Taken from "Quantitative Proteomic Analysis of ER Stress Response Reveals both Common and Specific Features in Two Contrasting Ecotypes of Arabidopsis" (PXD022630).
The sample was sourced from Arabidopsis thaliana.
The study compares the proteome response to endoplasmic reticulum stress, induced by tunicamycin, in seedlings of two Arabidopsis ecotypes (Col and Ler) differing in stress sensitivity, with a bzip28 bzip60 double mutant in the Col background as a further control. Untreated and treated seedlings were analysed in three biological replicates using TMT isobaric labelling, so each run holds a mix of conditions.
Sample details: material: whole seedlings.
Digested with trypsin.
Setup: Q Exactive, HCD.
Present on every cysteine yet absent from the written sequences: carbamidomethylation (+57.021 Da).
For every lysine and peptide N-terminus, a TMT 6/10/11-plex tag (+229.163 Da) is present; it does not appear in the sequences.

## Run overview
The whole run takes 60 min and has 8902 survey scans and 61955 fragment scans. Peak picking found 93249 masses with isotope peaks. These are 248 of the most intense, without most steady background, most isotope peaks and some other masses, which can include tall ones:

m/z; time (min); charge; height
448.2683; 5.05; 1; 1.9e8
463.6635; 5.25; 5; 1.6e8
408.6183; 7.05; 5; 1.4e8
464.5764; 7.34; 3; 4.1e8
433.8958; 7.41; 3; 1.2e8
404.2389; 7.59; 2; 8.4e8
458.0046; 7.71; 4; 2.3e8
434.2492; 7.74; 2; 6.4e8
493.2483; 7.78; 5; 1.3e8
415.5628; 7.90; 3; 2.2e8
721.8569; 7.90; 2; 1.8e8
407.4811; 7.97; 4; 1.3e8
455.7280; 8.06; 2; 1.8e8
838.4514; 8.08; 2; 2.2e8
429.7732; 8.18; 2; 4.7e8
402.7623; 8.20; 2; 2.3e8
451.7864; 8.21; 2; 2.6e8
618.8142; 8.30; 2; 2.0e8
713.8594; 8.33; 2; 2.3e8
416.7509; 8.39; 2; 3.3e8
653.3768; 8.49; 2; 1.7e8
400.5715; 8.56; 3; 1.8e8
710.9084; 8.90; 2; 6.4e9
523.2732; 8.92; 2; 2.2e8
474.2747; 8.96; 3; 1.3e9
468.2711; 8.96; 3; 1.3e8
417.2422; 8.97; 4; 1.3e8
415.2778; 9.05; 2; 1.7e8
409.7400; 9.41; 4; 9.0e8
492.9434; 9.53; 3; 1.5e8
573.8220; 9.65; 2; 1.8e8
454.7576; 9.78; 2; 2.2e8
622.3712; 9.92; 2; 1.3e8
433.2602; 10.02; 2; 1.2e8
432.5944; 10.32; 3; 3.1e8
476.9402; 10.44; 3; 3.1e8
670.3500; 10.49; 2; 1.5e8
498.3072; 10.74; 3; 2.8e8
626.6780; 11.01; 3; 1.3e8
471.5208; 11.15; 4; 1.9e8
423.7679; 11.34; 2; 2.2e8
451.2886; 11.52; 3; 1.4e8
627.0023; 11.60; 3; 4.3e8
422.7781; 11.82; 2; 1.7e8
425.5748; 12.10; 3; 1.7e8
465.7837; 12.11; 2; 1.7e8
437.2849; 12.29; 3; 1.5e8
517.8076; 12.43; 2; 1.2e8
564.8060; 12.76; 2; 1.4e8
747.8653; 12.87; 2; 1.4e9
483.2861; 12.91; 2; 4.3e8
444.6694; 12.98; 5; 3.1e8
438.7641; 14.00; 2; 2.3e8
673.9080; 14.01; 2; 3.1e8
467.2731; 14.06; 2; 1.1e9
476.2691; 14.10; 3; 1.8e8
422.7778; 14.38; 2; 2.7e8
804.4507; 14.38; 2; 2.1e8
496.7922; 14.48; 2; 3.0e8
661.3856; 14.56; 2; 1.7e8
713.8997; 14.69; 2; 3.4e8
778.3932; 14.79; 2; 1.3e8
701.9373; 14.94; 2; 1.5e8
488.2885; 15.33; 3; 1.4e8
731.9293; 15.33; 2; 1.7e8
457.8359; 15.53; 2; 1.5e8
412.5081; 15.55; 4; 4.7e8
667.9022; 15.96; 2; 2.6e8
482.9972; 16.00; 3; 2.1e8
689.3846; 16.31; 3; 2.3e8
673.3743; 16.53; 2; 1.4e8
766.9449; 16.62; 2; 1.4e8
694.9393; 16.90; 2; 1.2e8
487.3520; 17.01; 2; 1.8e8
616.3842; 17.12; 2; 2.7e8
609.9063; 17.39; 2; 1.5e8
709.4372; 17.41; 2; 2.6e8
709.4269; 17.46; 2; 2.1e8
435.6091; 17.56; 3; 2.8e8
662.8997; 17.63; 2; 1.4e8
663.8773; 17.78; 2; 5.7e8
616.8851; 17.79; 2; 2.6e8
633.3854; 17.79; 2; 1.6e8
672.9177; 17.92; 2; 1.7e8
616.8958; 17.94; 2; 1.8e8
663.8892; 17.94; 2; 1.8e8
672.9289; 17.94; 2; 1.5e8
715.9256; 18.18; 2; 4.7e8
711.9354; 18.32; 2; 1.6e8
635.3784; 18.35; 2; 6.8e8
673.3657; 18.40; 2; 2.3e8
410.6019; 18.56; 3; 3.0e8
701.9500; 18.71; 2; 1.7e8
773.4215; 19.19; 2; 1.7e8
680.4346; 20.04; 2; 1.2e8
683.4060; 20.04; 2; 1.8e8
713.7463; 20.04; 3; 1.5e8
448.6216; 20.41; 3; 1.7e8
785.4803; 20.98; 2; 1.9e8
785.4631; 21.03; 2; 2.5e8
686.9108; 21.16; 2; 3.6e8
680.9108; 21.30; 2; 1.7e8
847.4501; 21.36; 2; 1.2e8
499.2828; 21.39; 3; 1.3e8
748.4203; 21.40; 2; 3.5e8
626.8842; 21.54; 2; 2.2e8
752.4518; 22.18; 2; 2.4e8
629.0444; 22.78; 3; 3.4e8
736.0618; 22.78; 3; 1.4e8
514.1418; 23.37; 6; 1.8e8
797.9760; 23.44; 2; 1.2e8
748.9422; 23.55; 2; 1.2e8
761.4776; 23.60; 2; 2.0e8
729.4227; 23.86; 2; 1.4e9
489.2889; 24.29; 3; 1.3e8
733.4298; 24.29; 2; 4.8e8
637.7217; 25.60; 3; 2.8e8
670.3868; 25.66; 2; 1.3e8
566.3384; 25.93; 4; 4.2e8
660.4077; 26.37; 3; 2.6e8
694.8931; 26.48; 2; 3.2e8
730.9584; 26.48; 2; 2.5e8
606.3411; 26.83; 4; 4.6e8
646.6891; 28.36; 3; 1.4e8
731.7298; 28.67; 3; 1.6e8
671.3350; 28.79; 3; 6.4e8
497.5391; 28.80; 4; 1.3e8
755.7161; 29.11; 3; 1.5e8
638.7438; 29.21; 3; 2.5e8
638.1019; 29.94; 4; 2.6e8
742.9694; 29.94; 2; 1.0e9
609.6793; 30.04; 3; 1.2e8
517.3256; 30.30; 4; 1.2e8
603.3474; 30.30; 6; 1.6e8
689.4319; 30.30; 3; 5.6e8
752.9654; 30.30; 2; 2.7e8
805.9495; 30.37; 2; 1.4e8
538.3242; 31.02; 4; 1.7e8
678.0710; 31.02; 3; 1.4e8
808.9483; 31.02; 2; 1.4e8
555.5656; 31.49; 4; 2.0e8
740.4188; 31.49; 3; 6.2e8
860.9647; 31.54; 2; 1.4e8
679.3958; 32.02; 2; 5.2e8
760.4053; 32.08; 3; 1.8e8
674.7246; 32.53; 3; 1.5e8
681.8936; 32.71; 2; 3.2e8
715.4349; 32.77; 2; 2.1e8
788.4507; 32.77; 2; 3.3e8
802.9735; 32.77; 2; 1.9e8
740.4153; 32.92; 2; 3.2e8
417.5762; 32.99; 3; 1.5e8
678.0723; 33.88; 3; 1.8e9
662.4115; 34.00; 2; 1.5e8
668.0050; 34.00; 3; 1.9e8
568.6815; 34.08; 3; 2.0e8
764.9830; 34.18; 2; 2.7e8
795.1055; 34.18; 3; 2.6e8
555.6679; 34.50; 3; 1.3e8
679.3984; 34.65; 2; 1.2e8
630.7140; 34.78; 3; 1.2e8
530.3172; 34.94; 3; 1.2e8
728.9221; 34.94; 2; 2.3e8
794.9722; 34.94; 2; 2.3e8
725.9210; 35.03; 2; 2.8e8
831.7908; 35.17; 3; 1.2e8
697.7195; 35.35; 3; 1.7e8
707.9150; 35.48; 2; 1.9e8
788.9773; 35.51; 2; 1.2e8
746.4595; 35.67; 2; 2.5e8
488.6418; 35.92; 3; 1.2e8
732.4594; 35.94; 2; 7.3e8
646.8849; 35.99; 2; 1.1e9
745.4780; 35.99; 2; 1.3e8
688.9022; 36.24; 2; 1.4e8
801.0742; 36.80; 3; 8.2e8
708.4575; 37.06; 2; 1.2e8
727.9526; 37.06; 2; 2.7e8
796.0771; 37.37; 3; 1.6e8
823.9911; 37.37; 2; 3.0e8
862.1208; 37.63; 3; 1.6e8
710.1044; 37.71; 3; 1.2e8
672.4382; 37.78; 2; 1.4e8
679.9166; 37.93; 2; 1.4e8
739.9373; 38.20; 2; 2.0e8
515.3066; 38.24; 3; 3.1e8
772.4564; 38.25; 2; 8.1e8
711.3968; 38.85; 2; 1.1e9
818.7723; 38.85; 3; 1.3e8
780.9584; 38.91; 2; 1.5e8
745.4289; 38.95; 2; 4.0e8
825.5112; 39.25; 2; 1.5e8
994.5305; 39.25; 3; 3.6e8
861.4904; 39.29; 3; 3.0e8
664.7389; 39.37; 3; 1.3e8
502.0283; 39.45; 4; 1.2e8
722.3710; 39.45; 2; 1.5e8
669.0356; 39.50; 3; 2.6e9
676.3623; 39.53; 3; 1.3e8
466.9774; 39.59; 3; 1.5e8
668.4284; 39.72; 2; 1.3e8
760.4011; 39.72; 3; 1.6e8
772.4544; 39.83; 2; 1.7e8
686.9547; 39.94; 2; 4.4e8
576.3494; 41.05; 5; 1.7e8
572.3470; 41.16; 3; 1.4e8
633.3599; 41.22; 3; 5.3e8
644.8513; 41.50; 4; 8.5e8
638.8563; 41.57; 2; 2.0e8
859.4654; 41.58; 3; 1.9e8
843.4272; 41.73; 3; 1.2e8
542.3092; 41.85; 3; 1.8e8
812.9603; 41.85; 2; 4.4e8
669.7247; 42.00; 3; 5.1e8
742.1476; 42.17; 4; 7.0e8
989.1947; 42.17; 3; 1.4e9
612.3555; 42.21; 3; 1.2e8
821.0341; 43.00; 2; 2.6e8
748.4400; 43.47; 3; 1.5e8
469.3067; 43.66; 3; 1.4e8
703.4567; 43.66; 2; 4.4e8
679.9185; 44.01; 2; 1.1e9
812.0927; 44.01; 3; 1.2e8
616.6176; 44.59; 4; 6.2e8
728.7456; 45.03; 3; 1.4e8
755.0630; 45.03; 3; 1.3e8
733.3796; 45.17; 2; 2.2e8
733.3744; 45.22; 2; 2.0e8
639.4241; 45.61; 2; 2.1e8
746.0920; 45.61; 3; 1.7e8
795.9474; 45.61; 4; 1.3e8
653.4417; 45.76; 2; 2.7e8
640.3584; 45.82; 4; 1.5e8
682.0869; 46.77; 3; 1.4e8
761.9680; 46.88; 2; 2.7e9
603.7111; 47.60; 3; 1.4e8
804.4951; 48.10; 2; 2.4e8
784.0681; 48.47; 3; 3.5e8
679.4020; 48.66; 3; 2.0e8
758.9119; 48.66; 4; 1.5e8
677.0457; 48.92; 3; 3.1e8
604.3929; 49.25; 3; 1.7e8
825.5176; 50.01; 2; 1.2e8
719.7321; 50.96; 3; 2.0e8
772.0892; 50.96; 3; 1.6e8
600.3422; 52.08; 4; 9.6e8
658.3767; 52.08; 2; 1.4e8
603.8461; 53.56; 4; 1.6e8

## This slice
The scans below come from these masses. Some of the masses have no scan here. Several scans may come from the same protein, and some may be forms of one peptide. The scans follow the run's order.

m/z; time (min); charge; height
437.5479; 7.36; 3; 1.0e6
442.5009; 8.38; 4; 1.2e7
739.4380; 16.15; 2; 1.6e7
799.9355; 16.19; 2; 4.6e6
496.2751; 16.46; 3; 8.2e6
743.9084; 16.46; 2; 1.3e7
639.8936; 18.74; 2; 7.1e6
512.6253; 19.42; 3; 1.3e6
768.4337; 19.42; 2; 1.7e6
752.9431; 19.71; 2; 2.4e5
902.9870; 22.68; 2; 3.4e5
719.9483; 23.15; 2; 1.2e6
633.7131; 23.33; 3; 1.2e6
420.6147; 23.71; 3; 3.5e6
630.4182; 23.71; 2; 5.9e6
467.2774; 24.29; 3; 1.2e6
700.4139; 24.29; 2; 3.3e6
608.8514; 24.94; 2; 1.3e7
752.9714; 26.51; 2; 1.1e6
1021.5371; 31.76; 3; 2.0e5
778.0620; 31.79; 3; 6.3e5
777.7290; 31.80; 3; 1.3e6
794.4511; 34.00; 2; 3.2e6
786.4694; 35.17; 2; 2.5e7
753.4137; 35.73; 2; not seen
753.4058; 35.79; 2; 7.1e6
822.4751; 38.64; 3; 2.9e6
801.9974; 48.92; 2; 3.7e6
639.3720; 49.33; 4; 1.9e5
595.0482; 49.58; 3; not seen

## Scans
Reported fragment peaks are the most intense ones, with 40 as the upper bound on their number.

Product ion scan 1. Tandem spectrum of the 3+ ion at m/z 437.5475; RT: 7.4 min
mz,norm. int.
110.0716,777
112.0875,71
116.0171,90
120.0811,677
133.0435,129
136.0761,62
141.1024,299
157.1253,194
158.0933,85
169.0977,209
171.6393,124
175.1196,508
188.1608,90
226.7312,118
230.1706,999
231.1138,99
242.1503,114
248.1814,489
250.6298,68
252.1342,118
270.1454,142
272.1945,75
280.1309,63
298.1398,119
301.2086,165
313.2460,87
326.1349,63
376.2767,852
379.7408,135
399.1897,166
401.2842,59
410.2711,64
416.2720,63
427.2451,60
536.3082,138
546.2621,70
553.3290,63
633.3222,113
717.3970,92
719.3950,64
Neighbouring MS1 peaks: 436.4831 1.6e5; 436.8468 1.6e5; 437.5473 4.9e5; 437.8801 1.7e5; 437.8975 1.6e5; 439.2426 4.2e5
Proposed peptides: no confident match

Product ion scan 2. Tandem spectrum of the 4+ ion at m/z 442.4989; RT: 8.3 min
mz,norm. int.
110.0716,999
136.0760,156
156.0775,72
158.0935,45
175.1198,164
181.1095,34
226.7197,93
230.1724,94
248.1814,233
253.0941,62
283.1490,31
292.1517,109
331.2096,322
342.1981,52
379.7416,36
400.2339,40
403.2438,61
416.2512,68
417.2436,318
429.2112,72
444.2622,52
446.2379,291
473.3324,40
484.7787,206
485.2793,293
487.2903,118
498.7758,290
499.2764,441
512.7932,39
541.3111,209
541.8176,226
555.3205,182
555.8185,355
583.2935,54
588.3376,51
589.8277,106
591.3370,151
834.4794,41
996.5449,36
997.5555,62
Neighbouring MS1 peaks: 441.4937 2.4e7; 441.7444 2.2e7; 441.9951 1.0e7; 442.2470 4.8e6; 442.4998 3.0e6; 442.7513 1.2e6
Proposed peptides:
1. QERHVSFRHWR: 65%
2. anything else: 35%
Protein: Uncharacterized protein (AN1_LOCUS5313, A0A654EM89), if the peptide is right
Peak annotations: 175.12 is y1+; 181.11 is y2++; 487.29 is b2+; 158.09 is y1-NH3+; 485.28 is y7-H2O++; 110.07 is Imm-H; 230.17 is cleaved tag

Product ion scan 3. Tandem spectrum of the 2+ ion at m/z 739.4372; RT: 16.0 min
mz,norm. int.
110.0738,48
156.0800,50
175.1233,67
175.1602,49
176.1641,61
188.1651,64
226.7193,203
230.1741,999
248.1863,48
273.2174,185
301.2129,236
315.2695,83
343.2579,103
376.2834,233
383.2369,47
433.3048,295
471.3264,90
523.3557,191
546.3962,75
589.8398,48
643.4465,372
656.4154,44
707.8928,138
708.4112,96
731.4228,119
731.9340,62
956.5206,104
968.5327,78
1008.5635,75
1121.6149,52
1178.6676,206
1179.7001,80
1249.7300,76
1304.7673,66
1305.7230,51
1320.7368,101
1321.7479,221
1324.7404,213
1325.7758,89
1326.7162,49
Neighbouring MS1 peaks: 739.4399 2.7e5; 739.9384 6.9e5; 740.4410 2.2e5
Proposed peptides:
1. APLGYNAEGK: 90%
Protein: NADH-cytochrome b5 reductase-like protein (CBR2, P83291)
Peak annotations: 376.28 is y1+; 433.30 is y2+; 301.21 is b1+; 731.42 is b5+; 273.22 is a1+; 230.17 is cleaved tag

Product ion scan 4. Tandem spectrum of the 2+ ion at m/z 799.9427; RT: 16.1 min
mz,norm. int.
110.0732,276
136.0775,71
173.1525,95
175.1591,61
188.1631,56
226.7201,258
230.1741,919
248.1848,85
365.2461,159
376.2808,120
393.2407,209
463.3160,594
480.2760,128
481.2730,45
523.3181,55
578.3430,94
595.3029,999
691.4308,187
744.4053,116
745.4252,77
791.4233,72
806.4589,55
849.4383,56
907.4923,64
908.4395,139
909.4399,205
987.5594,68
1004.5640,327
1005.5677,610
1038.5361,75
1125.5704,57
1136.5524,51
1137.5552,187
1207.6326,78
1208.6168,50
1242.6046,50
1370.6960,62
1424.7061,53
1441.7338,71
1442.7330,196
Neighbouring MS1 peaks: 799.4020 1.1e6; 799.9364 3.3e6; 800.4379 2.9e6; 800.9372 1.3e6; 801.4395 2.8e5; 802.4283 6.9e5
Proposed peptides:
1. YSDPTDLDSK: 90%
Protein: ER membrane protein complex subunit 10 (At1g65270, A0A654EWV8)
Peak annotations: 376.28 is y1+; 463.32 is y2+; 578.34 is y3+; 691.43 is y4+; 806.46 is y5+; 1004.56 is y7+; 393.24 is b1+; 480.28 is b2+; 595.30 is b3+; 908.44 is b6+; 1136.55 is b8+; 365.25 is a1+; 791.42 is precursor-NH3++; 136.08 is Imm-Y; 230.17 is cleaved tag; 481.27 is b2+ isotope

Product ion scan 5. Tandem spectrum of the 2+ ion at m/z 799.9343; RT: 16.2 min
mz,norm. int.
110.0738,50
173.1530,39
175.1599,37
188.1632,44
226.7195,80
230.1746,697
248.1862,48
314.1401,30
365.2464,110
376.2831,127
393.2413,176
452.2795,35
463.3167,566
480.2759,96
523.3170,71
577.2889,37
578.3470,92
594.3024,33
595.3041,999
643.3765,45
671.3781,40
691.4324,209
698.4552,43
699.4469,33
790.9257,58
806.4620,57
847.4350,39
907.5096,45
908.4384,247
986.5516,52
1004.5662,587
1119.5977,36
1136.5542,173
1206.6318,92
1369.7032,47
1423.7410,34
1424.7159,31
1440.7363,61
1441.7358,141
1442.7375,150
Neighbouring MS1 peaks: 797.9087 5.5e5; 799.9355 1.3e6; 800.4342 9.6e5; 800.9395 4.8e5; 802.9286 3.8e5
Same precursor as scan 4 and at about the same time. Shared peaks include that scan's b6+, b8+, y1+, y2+, y3+, y4+, y5+ and y7+.
Proposed peptides:
1. YSDPTDLDSK: 99%
Protein: ER membrane protein complex subunit 10 (At1g65270, A0A654EWV8)
Peak annotations: 376.28 is y1+; 463.32 is y2+; 578.35 is y3+; 691.43 is y4+; 806.46 is y5+; 907.51 is y6+; 1004.57 is y7+; 1119.60 is y8+; 1206.63 is y9+; 393.24 is b1+; 480.28 is b2+; 595.30 is b3+; 908.44 is b6+; 1136.55 is b8+; 986.55 is y7-H2O+; 577.29 is b3-H2O+; 365.25 is a1+; 452.28 is a2+; 790.93 is precursor-H2O++; 314.14 is internal DPT; 230.17 is cleaved tag

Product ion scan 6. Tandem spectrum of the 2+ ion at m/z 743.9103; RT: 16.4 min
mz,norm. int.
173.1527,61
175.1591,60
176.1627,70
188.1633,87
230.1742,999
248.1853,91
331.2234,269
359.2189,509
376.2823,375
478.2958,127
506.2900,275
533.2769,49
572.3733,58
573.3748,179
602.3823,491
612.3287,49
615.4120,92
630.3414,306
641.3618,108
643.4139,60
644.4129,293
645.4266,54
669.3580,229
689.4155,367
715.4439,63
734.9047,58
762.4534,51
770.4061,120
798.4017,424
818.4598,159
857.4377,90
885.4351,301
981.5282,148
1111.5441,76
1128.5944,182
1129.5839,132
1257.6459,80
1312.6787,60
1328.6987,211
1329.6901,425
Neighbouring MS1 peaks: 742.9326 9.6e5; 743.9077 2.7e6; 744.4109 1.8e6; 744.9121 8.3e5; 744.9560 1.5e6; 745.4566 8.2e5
Proposed peptides:
1. EFYESPEK: 99%
Protein: Lipoxygenase 2, chloroplastic (LOX2, P38418)
Peak annotations: 376.28 is y1+; 602.38 is y3+; 689.42 is y4+; 818.46 is y5+; 981.53 is y6+; 1128.59 is y7+; 359.22 is b1+; 506.29 is b2+; 669.36 is b3+; 798.40 is b4+; 885.44 is b5+; 1111.54 is b7+; 331.22 is a1+; 478.30 is a2+; 641.36 is a3+; 770.41 is a4+; 857.44 is a5+; 734.90 is precursor-H2O++; 230.17 is cleaved tag; 1129.58 is y7+ isotope

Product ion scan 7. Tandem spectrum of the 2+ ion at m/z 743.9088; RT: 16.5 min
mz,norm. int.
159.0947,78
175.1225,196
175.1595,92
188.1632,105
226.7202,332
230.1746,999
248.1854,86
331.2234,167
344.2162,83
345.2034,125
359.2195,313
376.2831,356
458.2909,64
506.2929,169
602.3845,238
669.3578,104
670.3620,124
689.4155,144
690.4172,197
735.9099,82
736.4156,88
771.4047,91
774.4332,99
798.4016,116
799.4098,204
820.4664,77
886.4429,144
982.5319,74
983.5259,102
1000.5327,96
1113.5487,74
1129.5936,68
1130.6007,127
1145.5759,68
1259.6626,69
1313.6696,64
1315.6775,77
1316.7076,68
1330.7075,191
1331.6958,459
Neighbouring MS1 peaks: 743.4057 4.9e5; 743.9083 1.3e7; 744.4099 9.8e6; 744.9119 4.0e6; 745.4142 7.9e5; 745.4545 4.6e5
The same precursor as scan 6 and at about the same time. Shared peaks include scan 6's b1+, b2+, b3+, b4+, y1+, y3+ and y4+.
Proposed peptides:
1. EFYESPEK: 99%
Protein: Lipoxygenase 2, chloroplastic (LOX2, P38418)
Peak annotations: 376.28 is y1+; 602.38 is y3+; 689.42 is y4+; 359.22 is b1+; 506.29 is b2+; 669.36 is b3+; 798.40 is b4+; 331.22 is a1+; 230.17 is cleaved tag

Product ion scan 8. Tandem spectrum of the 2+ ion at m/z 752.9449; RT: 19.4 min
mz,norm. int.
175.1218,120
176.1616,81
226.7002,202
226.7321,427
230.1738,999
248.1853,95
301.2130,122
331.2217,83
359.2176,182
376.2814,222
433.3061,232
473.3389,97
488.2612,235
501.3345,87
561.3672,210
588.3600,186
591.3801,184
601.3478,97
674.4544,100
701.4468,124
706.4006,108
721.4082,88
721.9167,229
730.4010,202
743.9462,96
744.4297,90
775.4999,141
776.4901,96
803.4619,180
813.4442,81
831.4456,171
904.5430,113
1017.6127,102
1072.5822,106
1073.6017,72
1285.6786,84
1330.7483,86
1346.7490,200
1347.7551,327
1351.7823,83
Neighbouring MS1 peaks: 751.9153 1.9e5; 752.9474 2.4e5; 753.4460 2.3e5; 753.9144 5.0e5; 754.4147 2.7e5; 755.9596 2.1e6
Proposed peptides:
1. EELETLQGK: 99%
Protein: Lipoxygenase 2, chloroplastic (LOX2, P38418)
Peak annotations: 376.28 is y1+; 433.31 is y2+; 561.37 is y3+; 674.45 is y4+; 775.50 is y5+; 904.54 is y6+; 1017.61 is y7+; 359.22 is b1+; 488.26 is b2+; 601.35 is b3+; 730.40 is b4+; 831.45 is b5+; 1072.58 is b7+; 813.44 is b5-H2O+; 331.22 is a1+; 743.95 is precursor-H2O++; 744.43 is precursor-NH3++; 230.17 is cleaved tag; 776.49 is y5+ isotope; 1073.60 is b7+ isotope

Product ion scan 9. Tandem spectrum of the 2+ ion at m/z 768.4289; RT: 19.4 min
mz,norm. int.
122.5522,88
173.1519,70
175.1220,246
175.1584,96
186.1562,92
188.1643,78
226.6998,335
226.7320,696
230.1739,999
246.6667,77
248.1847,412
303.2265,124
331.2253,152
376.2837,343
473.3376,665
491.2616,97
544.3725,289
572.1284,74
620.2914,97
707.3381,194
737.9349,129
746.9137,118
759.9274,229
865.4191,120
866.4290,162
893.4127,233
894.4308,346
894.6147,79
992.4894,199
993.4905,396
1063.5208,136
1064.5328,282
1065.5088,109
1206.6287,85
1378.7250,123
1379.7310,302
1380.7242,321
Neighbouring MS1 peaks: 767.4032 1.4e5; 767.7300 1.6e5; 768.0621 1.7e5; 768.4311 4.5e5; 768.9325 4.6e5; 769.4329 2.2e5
Proposed peptides:
1. TCESWVAPK: 99%
Protein: Lipoxygenase 2, chloroplastic (LOX2, P38418)
Peak annotations: 376.28 is y1+; 473.34 is y2+; 544.37 is y3+; 331.23 is b1+; 491.26 is b2+; 620.29 is b3+; 707.34 is b4+; 893.41 is b5+; 992.49 is b6+; 1063.52 is b7+; 303.23 is a1+; 865.42 is a5+; 759.93 is precursor-NH3++; 230.17 is cleaved tag

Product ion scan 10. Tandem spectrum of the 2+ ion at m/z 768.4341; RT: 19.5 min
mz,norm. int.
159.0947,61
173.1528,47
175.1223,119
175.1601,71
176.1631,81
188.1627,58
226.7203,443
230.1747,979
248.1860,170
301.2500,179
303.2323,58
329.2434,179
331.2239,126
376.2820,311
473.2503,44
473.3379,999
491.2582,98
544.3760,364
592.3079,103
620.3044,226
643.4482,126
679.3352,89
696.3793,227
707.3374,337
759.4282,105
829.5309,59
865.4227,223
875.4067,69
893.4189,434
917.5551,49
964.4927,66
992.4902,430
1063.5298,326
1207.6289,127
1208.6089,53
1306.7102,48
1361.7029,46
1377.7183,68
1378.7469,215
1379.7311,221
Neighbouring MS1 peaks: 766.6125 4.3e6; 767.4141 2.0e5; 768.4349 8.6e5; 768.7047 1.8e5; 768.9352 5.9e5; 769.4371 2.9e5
Same precursor as scan 9 and at about the same time. Shared peaks include scan 9's b3+, b4+, b5+, b6+, b7+, y1+, y2+ and y3+.
Proposed peptides:
1. TCESWVAPK: 99%
Protein: Lipoxygenase 2, chloroplastic (LOX2, P38418)
Peak annotations: 376.28 is y1+; 473.34 is y2+; 544.38 is y3+; 643.45 is y4+; 829.53 is y5+; 331.22 is b1+; 491.26 is b2+; 620.30 is b3+; 707.34 is b4+; 893.42 is b5+; 992.49 is b6+; 1063.53 is b7+; 473.25 is b2-H2O+; 875.41 is b5-H2O+; 303.23 is a1+; 592.31 is a3+; 679.34 is a4+; 865.42 is a5+; 964.49 is a6+; 759.43 is precursor-H2O++; 159.09 is Imm-W; 230.17 is cleaved tag

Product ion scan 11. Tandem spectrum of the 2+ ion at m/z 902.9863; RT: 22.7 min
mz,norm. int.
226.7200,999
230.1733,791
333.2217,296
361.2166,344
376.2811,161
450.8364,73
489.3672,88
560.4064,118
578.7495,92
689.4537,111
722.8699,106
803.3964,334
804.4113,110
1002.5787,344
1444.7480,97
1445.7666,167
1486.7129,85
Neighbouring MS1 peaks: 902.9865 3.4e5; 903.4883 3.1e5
Proposed peptides:
1. MPTEDPTDEALK: 99%
Protein: Lipoxygenase 2, chloroplastic (LOX2, P38418)
Peak annotations: 376.28 is y1+; 489.37 is y2+; 560.41 is y3+; 689.45 is y4+; 1002.58 is y7+; 1444.75 is y11+; 722.87 is y11++; 361.22 is b1+; 803.40 is b5+; 333.22 is a1+; 230.17 is cleaved tag; 804.41 is b5+ isotope; 1445.77 is y11+ isotope

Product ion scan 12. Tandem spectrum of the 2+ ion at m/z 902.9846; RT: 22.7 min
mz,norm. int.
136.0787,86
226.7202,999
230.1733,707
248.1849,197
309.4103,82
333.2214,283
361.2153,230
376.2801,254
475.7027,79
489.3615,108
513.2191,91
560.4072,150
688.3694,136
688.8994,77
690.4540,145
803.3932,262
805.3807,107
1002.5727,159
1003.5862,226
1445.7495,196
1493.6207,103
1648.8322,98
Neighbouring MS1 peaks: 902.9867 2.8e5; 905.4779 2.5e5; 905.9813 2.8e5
The same precursor as scan 11 and at about the same time. Shared peaks include scan 11's b1+, b5+, y1+, y2+, y3+ and y7+.
Proposed peptides:
1. MPTEDPTDEALK: 99%
Protein: Lipoxygenase 2, chloroplastic (LOX2, P38418)
Peak annotations: 376.28 is y1+; 489.36 is y2+; 560.41 is y3+; 1002.57 is y7+; 361.22 is b1+; 688.37 is b4+; 803.39 is b5+; 333.22 is a1+; 230.17 is cleaved tag

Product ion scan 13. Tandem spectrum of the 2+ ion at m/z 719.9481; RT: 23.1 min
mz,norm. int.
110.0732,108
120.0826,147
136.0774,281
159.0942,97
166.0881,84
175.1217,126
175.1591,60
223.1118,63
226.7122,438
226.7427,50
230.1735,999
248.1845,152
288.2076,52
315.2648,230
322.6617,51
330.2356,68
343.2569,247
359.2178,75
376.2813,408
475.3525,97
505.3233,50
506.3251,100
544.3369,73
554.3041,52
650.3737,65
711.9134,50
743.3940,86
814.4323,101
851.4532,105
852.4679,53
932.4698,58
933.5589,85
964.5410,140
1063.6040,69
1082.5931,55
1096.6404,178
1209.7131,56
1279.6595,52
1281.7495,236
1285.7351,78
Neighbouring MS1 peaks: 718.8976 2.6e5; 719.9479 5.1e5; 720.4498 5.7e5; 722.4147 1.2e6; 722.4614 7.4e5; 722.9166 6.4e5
Proposed peptides:
1. IYGSNSLVK: 95%
Protein: Peptidase A1 domain-containing protein (A0MFG9)
Peak annotations: 376.28 is y1+; 475.35 is y2+; 933.56 is y7+; 1096.64 is y8+; 343.26 is b1+; 506.33 is b2+; 650.37 is b4+; 851.45 is b6+; 964.54 is b7+; 1063.60 is b8+; 315.26 is a1+; 136.08 is Imm-Y; 230.17 is cleaved tag; 852.47 is b6+ isotope

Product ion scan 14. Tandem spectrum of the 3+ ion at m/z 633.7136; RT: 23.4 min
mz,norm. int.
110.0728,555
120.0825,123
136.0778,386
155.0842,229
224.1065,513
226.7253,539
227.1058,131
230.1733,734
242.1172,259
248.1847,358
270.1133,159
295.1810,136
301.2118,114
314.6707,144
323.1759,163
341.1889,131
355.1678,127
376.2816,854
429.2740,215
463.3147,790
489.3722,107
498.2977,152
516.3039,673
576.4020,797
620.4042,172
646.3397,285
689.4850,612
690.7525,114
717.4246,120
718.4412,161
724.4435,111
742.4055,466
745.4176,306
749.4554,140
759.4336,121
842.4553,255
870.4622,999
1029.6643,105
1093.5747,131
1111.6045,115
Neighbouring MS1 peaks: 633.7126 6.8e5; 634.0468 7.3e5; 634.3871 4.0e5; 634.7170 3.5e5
Proposed peptides:
1. AQSPEQPGSVILSK: 99%
Protein: tRNA (guanine(26)-N(2))-dimethyltransferase 2 (At3g02320, Q9SRU7)
Peak annotations: 376.28 is y1+; 463.31 is y2+; 576.40 is y3+; 689.49 is y4+; 1029.66 is y8+; 301.21 is b1+; 429.27 is b2+; 516.30 is b3+; 742.41 is b5+; 870.46 is b6+; 498.30 is b3-H2O+; 1093.57 is b9-H2O+; 155.08 is internal PG; 224.11 is internal PGS-H2O; 227.11 is internal PE; 242.12 is internal PGS; 341.19 is internal PGSV; 355.17 is internal PEQ; 230.17 is cleaved tag

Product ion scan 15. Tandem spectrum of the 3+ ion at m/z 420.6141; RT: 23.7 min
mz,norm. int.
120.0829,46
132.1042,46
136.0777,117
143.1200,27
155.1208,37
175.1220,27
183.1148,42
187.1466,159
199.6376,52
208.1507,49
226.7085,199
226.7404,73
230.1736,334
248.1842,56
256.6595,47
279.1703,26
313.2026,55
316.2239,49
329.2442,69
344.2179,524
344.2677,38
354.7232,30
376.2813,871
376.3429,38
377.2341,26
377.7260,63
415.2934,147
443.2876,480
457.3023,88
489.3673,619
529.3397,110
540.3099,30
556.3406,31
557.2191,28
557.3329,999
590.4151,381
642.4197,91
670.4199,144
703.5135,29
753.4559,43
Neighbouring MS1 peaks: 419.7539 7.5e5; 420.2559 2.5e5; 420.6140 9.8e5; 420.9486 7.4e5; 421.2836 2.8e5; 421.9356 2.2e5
Proposed peptides:
1. NVNITLK: 99%
Protein: Lipoxygenase 2, chloroplastic (LOX2, P38418)
Peak annotations: 376.28 is y1+; 489.37 is y2+; 590.42 is y3+; 344.22 is b1+; 443.29 is b2+; 557.33 is b3+; 670.42 is b4+; 540.31 is b3-NH3+; 753.46 is b5-H2O+; 316.22 is a1+; 415.29 is a2+; 529.34 is a3+; 642.42 is a4+; 230.17 is cleaved tag

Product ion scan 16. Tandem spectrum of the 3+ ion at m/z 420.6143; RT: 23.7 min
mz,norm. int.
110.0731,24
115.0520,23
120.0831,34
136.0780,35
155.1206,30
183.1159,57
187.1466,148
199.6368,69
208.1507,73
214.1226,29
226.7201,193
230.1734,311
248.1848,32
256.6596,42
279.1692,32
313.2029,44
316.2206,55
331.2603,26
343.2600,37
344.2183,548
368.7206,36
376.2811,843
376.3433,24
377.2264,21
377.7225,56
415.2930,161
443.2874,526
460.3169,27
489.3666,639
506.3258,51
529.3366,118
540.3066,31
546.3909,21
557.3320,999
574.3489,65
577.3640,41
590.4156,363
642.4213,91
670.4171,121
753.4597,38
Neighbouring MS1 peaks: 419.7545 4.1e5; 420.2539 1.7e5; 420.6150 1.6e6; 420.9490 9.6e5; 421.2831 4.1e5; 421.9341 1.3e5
Same precursor as scan 15 and at about the same time. Recurring here: scan 15's b1+, b2+, b3+, b4+, y1+, y2+ and y3+.
Proposed peptides:
1. NVNITLK: 99%
Protein: Lipoxygenase 2, chloroplastic (LOX2, P38418)
Peak annotations: 376.28 is y1+; 489.37 is y2+; 590.42 is y3+; 344.22 is b1+; 443.29 is b2+; 557.33 is b3+; 670.42 is b4+; 540.31 is b3-NH3+; 753.46 is b5-H2O+; 316.22 is a1+; 415.29 is a2+; 529.34 is a3+; 642.42 is a4+; 214.12 is internal VN; 230.17 is cleaved tag

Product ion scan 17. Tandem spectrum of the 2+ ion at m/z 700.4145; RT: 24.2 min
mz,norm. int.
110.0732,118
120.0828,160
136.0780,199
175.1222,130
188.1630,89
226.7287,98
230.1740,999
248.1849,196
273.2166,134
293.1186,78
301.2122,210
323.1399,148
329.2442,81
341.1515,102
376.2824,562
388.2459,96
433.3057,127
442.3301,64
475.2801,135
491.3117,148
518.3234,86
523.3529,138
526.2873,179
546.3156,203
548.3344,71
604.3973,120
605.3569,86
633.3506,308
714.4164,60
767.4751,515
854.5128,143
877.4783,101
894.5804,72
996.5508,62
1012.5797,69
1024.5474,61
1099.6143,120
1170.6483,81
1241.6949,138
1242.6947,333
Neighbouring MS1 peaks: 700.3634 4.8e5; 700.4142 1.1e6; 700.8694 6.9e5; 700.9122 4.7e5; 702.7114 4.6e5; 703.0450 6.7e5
Proposed peptides:
1. ASSASPFFK: 99%
Protein: Long chain acyl-CoA synthetase 7, peroxisomal (LACS7, Q8LKS5)
Peak annotations: 376.28 is y1+; 523.35 is y2+; 767.48 is y4+; 854.51 is y5+; 1012.58 is y7+; 1099.61 is y8+; 301.21 is b1+; 388.25 is b2+; 475.28 is b3+; 546.32 is b4+; 633.35 is b5+; 877.48 is b7+; 1024.55 is b8+; 273.22 is a1+; 518.32 is a4+; 605.36 is a5+; 996.55 is a8+; 120.08 is Imm-F; 230.17 is cleaved tag

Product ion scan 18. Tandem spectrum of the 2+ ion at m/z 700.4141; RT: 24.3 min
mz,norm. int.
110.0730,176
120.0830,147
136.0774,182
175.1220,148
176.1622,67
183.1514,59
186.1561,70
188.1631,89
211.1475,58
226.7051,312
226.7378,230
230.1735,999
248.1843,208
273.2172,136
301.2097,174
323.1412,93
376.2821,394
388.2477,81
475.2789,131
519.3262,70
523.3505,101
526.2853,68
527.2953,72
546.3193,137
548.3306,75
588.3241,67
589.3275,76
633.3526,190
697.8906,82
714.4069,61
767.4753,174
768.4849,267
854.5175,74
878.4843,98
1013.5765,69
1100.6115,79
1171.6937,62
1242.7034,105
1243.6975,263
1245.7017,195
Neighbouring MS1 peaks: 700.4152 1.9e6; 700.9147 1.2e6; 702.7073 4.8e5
Same precursor as scan 17 and at about the same time. The peaks in common include that scan's b2+, b3+, b4+, b5+, y1+, y2+, y4+ and y5+.
Proposed peptides:
1. ASSASPFFK: 99%
Protein: Long chain acyl-CoA synthetase 7, peroxisomal (LACS7, Q8LKS5)
Peak annotations: 376.28 is y1+; 523.35 is y2+; 767.48 is y4+; 854.52 is y5+; 301.21 is b1+; 388.25 is b2+; 475.28 is b3+; 546.32 is b4+; 633.35 is b5+; 273.22 is a1+; 120.08 is Imm-F; 230.17 is cleaved tag

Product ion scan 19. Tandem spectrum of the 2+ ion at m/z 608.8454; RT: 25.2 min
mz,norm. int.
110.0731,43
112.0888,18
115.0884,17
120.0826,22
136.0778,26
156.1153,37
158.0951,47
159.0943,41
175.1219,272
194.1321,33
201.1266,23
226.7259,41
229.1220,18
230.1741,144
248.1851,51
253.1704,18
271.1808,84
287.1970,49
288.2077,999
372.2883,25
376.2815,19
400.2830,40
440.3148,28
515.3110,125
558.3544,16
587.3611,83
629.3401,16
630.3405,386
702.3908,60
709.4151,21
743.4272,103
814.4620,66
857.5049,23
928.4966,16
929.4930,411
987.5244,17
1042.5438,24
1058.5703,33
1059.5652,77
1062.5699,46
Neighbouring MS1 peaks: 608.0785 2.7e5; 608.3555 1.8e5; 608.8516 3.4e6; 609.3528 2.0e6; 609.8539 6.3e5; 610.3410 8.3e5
Proposed peptides:
1. GLDDIADIR: 99%
Protein: Lipoxygenase 2, chloroplastic (LOX2, P38418)
Peak annotations: 175.12 is y1+; 288.21 is y2+; 587.36 is y5+; 702.39 is y6+; 287.20 is b1+; 400.28 is b2+; 515.31 is b3+; 630.34 is b4+; 743.43 is b5+; 814.46 is b6+; 929.49 is b7+; 158.10 is y1-NH3+; 271.18 is y2-NH3+; 372.29 is a2+; 201.13 is internal LD-CO; 229.12 is internal LD; 112.09 is Imm-R-NH3; 230.17 is cleaved tag

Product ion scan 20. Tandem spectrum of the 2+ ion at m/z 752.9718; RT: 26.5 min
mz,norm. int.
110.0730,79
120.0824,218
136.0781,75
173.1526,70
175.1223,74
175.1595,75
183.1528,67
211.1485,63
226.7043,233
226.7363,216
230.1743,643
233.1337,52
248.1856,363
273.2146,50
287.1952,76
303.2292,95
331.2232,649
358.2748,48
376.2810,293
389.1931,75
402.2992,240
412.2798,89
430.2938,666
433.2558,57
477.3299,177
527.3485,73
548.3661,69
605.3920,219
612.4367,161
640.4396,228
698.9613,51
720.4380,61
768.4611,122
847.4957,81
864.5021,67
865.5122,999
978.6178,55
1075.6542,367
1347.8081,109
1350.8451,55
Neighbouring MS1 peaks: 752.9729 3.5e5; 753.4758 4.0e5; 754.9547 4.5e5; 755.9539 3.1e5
Proposed peptides:
1. TVPIPYGATK: 99%
Protein: Peptidase A1 domain-containing protein (A0MFG9)
Peak annotations: 376.28 is y1+; 477.33 is y2+; 548.37 is y3+; 605.39 is y4+; 768.46 is y5+; 865.51 is y6+; 433.26 is y6++; 1075.65 is y8+; 331.22 is b1+; 430.29 is b2+; 527.35 is b3+; 640.44 is b4+; 358.27 is y1-H2O+; 847.50 is y6-H2O+; 412.28 is b2-H2O+; 303.23 is a1+; 402.30 is a2+; 612.44 is a4+; 183.15 is internal PI-CO; 211.15 is internal PI; 389.19 is internal PYGA; 136.08 is Imm-Y; 230.17 is cleaved tag

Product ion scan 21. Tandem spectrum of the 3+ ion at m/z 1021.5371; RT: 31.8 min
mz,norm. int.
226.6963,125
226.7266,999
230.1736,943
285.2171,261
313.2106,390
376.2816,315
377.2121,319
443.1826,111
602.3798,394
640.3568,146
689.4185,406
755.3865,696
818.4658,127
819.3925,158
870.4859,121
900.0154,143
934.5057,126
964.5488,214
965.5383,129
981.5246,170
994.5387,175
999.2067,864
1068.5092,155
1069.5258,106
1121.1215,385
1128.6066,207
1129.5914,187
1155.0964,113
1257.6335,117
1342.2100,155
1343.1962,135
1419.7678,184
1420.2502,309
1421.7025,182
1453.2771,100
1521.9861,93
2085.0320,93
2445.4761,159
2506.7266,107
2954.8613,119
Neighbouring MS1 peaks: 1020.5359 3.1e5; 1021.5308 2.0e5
Proposed peptides:
1. M[+15.9949]PTEDPTDEALKEFYESPEK picked at isotope +3: 99%
Protein: Lipoxygenase 2, chloroplastic (LOX2, P38418)
Peak annotations: 376.28 is y1+; 602.38 is y3+; 689.42 is y4+; 818.47 is y5+; 981.52 is y6+; 1128.61 is y7+; 1257.63 is y8+; 900.02 is y11++; 964.55 is y12++; 1121.12 is y15++; 1342.21 is y19++; 377.21 is b1+; 819.39 is b5+; 640.36 is b4-CH4SO+; 755.39 is b5-CH4SO+; 999.21 is precursor-CH4SO+++; 443.18 is internal PTED; 230.17 is cleaved tag; 1129.59 is y7+ isotope

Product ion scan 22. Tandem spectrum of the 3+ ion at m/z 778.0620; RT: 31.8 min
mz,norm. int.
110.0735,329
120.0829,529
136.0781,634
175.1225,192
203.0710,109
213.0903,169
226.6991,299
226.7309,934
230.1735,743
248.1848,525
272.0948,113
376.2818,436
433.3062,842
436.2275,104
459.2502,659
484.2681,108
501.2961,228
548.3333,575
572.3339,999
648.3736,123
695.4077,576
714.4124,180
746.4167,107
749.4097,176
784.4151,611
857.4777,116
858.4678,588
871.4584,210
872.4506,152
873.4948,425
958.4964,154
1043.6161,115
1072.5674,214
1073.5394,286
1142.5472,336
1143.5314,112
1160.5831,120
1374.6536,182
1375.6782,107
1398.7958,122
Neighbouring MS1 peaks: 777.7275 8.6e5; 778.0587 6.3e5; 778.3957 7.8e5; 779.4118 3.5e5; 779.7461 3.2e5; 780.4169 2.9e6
Proposed peptides:
1. GGDLPDSSDSVDVYFDGK picked at isotope +1: 99%
Protein: Thiamine biosynthetic bifunctional enzyme TH1, chloroplastic (TH1, Q5M731)
Peak annotations: 376.28 is y1+; 433.31 is y2+; 548.33 is y3+; 695.41 is y4+; 858.47 is y5+; 1072.57 is y7+; 459.25 is b3+; 572.33 is b4+; 784.42 is b6+; 871.46 is b7+; 958.50 is b8+; 1374.65 is b12+; 1142.55 is b10-H2O+; 203.07 is internal DS; 213.09 is internal PD; 120.08 is Imm-F; 136.08 is Imm-Y; 230.17 is cleaved tag; 872.45 is b7+ isotope; 1143.53 is b10-H2O+ isotope; 1375.68 is b12+ isotope

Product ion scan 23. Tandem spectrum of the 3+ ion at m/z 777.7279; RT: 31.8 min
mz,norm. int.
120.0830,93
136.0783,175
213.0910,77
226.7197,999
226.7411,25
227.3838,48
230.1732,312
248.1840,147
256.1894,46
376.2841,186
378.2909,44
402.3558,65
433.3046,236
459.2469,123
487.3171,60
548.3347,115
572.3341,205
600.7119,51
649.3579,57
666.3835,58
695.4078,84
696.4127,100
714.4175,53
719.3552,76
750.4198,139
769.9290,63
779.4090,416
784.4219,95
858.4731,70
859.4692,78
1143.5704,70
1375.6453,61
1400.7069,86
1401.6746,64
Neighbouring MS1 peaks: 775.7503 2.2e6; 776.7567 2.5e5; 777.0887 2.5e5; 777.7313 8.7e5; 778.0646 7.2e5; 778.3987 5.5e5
Proposed peptides:
1. GGDLPDSSDSVDVYFDGK: 90%
Protein: Thiamine biosynthetic bifunctional enzyme TH1, chloroplastic (TH1, Q5M731)
Peak annotations: 376.28 is y1+; 433.30 is y2+; 548.33 is y3+; 695.41 is y4+; 858.47 is y5+; 459.25 is b3+; 572.33 is b4+; 784.42 is b6+; 120.08 is Imm-F; 136.08 is Imm-Y; 230.17 is cleaved tag

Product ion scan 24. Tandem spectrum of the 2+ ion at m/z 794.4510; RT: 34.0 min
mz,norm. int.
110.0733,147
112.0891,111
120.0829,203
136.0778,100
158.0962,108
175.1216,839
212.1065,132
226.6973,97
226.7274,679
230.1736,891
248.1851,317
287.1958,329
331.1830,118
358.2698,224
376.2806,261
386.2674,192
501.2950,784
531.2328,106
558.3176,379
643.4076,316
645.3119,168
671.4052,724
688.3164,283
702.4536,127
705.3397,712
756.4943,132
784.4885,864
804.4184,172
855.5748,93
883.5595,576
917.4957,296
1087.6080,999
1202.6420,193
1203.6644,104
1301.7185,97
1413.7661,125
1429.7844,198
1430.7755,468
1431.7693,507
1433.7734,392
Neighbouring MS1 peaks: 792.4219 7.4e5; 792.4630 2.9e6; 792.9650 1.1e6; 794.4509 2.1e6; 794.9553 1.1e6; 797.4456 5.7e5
Proposed peptides:
1. GVDGILVPGGFGDR: 99%
Protein: CTP synthase (Q9SY26)
Peak annotations: 175.12 is y1+; 705.34 is y7+; 804.42 is y8+; 917.50 is y9+; 1087.61 is y11+; 1202.64 is y12+; 1301.72 is y13+; 287.20 is b1+; 386.27 is b2+; 501.30 is b3+; 558.32 is b4+; 671.41 is b5+; 784.49 is b6+; 883.56 is b7+; 1413.77 is b13+; 158.10 is y1-NH3+; 688.32 is y7-NH3+; 358.27 is a2+; 643.41 is a5+; 756.49 is a6+; 855.57 is a7+; 212.11 is internal PGG; 531.23 is internal PGGFGD; 112.09 is Imm-R-NH3; 120.08 is Imm-F; 230.17 is cleaved tag; 1203.66 is y12+ isotope

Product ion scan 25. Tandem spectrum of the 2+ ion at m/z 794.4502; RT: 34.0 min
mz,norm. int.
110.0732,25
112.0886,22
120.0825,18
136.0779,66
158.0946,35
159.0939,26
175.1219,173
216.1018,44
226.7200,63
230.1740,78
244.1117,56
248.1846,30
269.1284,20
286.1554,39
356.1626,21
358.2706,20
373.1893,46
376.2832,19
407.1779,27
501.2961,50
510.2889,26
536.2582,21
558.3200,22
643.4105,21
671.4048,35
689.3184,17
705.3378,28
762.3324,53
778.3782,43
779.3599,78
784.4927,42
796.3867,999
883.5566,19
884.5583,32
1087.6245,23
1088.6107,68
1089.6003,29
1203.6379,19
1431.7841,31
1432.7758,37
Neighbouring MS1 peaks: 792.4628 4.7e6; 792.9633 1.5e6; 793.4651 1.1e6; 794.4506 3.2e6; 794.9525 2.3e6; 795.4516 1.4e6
The same precursor as scan 24 and at about the same time. Shared peaks include scan 24's b3+, b4+, b5+, b6+, b7+, y1+, y7+ and y11+.
Proposed peptides:
1. GVDGILVPGGFGDR: 90%
Protein: CTP synthase (Q9SY26)
Peak annotations: 175.12 is y1+; 705.34 is y7+; 1087.62 is y11+; 501.30 is b3+; 558.32 is b4+; 671.40 is b5+; 784.49 is b6+; 883.56 is b7+; 158.09 is y1-NH3+; 358.27 is a2+; 643.41 is a5+; 112.09 is Imm-R-NH3; 120.08 is Imm-F; 230.17 is cleaved tag

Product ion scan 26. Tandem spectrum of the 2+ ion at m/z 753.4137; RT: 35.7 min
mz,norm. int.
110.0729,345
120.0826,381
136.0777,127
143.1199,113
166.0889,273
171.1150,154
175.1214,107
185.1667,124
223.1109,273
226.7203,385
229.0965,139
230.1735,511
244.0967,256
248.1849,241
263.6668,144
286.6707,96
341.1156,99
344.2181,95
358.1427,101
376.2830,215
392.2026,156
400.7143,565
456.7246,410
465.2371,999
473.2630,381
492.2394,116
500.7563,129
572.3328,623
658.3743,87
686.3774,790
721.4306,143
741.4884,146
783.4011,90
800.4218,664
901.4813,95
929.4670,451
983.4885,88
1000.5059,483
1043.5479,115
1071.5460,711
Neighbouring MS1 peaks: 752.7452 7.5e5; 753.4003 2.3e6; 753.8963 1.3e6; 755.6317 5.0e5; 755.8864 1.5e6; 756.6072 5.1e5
Proposed peptides:
1. NEVNNEAAVLGF: 90%
Protein: Uroporphyrinogen decarboxylase 2, chloroplastic (HEME2, O22886)
Peak annotations: 166.09 is y1+; 223.11 is y2+; 344.22 is b1+; 473.26 is b2+; 572.33 is b3+; 686.38 is b4+; 800.42 is b5+; 929.47 is b6+; 1000.51 is b7+; 1071.55 is b8+; 783.40 is b5-NH3+; 658.37 is a4+; 901.48 is a6+; 1043.55 is a8+; 143.12 is internal AV-CO; 171.12 is internal AV; 229.10 is internal NN; 244.10 is internal NE; 358.14 is internal NNE; 120.08 is Imm-F; 230.17 is cleaved tag

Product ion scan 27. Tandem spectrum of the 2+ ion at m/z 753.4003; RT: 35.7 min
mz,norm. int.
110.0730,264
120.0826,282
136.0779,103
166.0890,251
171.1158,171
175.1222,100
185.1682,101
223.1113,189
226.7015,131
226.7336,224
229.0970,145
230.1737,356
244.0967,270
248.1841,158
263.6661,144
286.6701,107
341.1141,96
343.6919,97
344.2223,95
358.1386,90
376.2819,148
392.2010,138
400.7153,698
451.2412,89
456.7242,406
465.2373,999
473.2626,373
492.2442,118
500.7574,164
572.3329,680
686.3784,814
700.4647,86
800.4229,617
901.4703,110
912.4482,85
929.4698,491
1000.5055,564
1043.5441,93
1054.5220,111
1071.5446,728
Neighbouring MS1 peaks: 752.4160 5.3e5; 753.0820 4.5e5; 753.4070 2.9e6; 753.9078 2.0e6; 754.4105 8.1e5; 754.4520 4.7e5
The same precursor as scan 26 and at about the same time. Shared peaks include scan 26's b3+, b4+, b5+, b6+, b7+, b8+, y1+ and y2+.
Proposed peptides:
1. NEVNNEAAVLGF: 99%
Protein: Uroporphyrinogen decarboxylase 2, chloroplastic (HEME2, O22886)
Peak annotations: 166.09 is y1+; 223.11 is y2+; 344.22 is b1+; 473.26 is b2+; 572.33 is b3+; 686.38 is b4+; 800.42 is b5+; 929.47 is b6+; 1000.51 is b7+; 1071.54 is b8+; 912.45 is b6-NH3+; 1054.52 is b8-NH3+; 901.47 is a6+; 1043.54 is a8+; 171.12 is internal AV; 229.10 is internal NN; 244.10 is internal NE; 358.14 is internal NNE; 120.08 is Imm-F; 230.17 is cleaved tag

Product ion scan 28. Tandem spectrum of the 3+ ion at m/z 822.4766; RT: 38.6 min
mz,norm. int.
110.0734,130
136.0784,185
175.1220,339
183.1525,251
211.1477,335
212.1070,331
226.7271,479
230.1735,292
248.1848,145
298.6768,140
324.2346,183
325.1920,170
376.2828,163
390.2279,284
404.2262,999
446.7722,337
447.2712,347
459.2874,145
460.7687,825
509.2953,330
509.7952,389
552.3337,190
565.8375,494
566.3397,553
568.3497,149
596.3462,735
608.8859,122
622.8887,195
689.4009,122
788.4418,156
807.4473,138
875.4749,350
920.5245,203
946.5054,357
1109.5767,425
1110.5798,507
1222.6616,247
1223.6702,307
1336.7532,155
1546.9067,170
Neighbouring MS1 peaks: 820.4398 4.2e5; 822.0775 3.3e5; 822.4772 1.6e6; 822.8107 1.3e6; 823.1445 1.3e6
Proposed peptides:
1. QTHPNLPLILYASGSGGLLER: 99%
Protein: Uroporphyrinogen decarboxylase 2, chloroplastic (HEME2, O22886)
Peak annotations: 175.12 is y1+; 788.44 is y8+; 875.47 is y9+; 946.51 is y10+; 1109.58 is y11+; 1222.66 is y12+; 459.29 is b2+; 596.35 is b3+; 298.68 is b3++; 807.45 is b5+; 404.23 is b5++; 920.52 is b6+; 460.77 is b6++; 509.30 is b7++; 565.84 is b8++; 568.35 is a3+; 183.15 is internal LP-CO; 211.15 is internal LP; 212.11 is internal PN; 324.23 is internal LPL; 325.19 is internal PNL; 110.07 is Imm-H; 136.08 is Imm-Y; 230.17 is cleaved tag; 509.80 is b7++ isotope; 566.34 is b8++ isotope; 1110.58 is y11+ isotope; 1223.67 is y12+ isotope

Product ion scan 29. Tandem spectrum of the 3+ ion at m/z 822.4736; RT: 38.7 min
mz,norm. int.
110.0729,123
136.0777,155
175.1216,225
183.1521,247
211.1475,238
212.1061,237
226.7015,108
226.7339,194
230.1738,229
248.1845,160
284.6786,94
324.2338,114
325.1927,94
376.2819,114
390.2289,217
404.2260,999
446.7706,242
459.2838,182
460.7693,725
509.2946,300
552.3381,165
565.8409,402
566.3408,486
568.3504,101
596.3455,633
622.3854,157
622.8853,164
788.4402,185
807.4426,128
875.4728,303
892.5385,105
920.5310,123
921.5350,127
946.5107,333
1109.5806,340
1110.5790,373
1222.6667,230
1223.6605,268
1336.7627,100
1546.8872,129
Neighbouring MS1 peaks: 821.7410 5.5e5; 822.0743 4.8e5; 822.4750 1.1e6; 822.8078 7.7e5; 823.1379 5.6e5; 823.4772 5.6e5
The same precursor as scan 28 and at about the same time. Shared peaks include scan 28's b7++, b8++, y1+, y8+, y9+, y10+, y11+ and y12+.
Proposed peptides:
1. QTHPNLPLILYASGSGGLLER: 99%
Protein: Uroporphyrinogen decarboxylase 2, chloroplastic (HEME2, O22886)
Peak annotations: 175.12 is y1+; 788.44 is y8+; 875.47 is y9+; 946.51 is y10+; 1109.58 is y11+; 1222.67 is y12+; 459.28 is b2+; 596.35 is b3+; 807.44 is b5+; 404.23 is b5++; 920.53 is b6+; 460.77 is b6++; 509.29 is b7++; 565.84 is b8++; 622.39 is b9++; 568.35 is a3+; 892.54 is a6+; 183.15 is internal LP-CO; 211.15 is internal LP; 212.11 is internal PN; 324.23 is internal LPL; 325.19 is internal PNL; 110.07 is Imm-H; 136.08 is Imm-Y; 230.17 is cleaved tag; 566.34 is b8++ isotope; 622.89 is b9++ isotope; 921.54 is b6+ isotope; 1110.58 is y11+ isotope; 1223.66 is y12+ isotope

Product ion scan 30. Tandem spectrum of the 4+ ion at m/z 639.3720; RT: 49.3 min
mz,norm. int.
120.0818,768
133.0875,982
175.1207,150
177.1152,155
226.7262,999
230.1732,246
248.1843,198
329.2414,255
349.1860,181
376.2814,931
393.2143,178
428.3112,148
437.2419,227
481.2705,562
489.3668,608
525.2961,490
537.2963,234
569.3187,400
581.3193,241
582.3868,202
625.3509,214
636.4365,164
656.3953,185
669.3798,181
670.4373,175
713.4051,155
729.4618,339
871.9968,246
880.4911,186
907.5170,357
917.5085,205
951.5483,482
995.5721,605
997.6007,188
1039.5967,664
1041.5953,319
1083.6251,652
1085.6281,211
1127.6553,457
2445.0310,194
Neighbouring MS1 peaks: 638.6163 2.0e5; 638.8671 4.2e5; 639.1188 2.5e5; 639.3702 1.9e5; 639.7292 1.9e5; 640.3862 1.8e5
Proposed peptides: no confident match

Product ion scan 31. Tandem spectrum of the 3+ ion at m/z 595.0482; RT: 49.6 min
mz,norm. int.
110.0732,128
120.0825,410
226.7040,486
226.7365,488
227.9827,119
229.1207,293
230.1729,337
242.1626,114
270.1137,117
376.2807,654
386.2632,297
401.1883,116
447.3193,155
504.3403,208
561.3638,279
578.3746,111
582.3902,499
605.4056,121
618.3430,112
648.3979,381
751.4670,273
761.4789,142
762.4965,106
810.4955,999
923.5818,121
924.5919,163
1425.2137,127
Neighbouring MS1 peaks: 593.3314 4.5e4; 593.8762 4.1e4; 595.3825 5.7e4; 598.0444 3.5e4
Proposed peptides:
1. GVPVIDLVLSGGAK: 99%
Protein: Peptidase A1 domain-containing protein (A0MFG9)
Peak annotations: 376.28 is y1+; 447.32 is y2+; 504.34 is y3+; 561.36 is y4+; 648.40 is y5+; 761.48 is y6+; 386.26 is b2+; 582.39 is b4+; 810.50 is b6+; 923.58 is b7+; 229.12 is internal ID; 230.17 is cleaved tag

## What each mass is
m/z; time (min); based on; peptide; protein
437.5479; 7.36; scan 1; unlabelled; -
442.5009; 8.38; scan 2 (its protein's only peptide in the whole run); QERHVSFRHWR (uncertain); Uncharacterized protein (A0A654EM89), if the peptide is right (rests on one peptide)
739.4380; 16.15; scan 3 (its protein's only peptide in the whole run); APLGYNAEGK; CBR2 (rests on one peptide)
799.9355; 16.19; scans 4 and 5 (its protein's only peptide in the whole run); YSDPTDLDSK; ER membrane protein complex subunit 10 (A0A654EWV8) (rests on one peptide)
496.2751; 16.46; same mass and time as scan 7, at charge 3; EFYESPEK; LOX2
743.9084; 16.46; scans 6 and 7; EFYESPEK; LOX2
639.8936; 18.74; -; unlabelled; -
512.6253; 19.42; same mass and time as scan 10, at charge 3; TCESWVAPK; LOX2
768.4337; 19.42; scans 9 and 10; TCESWVAPK; LOX2
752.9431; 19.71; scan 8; EELETLQGK; LOX2
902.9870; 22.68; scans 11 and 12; MPTEDPTDEALK; LOX2
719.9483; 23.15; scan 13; IYGSNSLVK; Peptidase A1 domain-containing protein (A0MFG9)
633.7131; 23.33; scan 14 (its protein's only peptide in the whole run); AQSPEQPGSVILSK; At3g02320 (rests on one peptide)
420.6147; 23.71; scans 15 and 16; NVNITLK; LOX2
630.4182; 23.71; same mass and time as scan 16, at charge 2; NVNITLK; LOX2
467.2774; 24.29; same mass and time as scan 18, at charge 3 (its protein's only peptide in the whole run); ASSASPFFK; LACS7 (rests on one peptide)
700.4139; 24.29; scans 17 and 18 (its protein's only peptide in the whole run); ASSASPFFK; LACS7 (rests on one peptide)
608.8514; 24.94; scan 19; GLDDIADIR; LOX2
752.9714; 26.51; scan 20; TVPIPYGATK; Peptidase A1 domain-containing protein (A0MFG9)
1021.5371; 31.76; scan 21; M[+15.9949]PTEDPTDEALKEFYESPEK picked at isotope +3; LOX2
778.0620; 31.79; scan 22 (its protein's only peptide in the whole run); GGDLPDSSDSVDVYFDGK picked at isotope +1; TH1 (rests on one peptide)
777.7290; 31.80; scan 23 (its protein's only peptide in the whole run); GGDLPDSSDSVDVYFDGK; TH1 (rests on one peptide)
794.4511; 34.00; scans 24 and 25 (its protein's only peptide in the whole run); GVDGILVPGGFGDR; CTP synthase (Q9SY26) (rests on one peptide)
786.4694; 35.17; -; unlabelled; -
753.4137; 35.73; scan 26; NEVNNEAAVLGF; HEME2
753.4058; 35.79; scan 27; NEVNNEAAVLGF; HEME2
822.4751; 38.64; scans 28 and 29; QTHPNLPLILYASGSGGLLER; HEME2
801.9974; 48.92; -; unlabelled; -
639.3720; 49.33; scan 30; unlabelled; -
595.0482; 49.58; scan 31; GVPVIDLVLSGGAK; Peptidase A1 domain-containing protein (A0MFG9)

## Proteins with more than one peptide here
- Scans 6, 7, 8, 9, 10, 11, 12, 15, 16, 19 and 21: 7 peptides of Lipoxygenase 2, chloroplastic (LOX2, P38418). These scans cover residues 94-102, 180-188, 218-226, 771-790 and 858-864 of its 896 residues.
- Scans 13, 20 and 31: 3 peptides of Peptidase A1 domain-containing protein (A0MFG9). These scans cover residues 247-256, 304-317 and 320-328 of its 392 residues.
- Scans 26, 27, 28 and 29: 2 peptides of Uroporphyrinogen decarboxylase 2, chloroplastic (HEME2, O22886). These scans cover residues 180-191 and 283-303 of its 394 residues.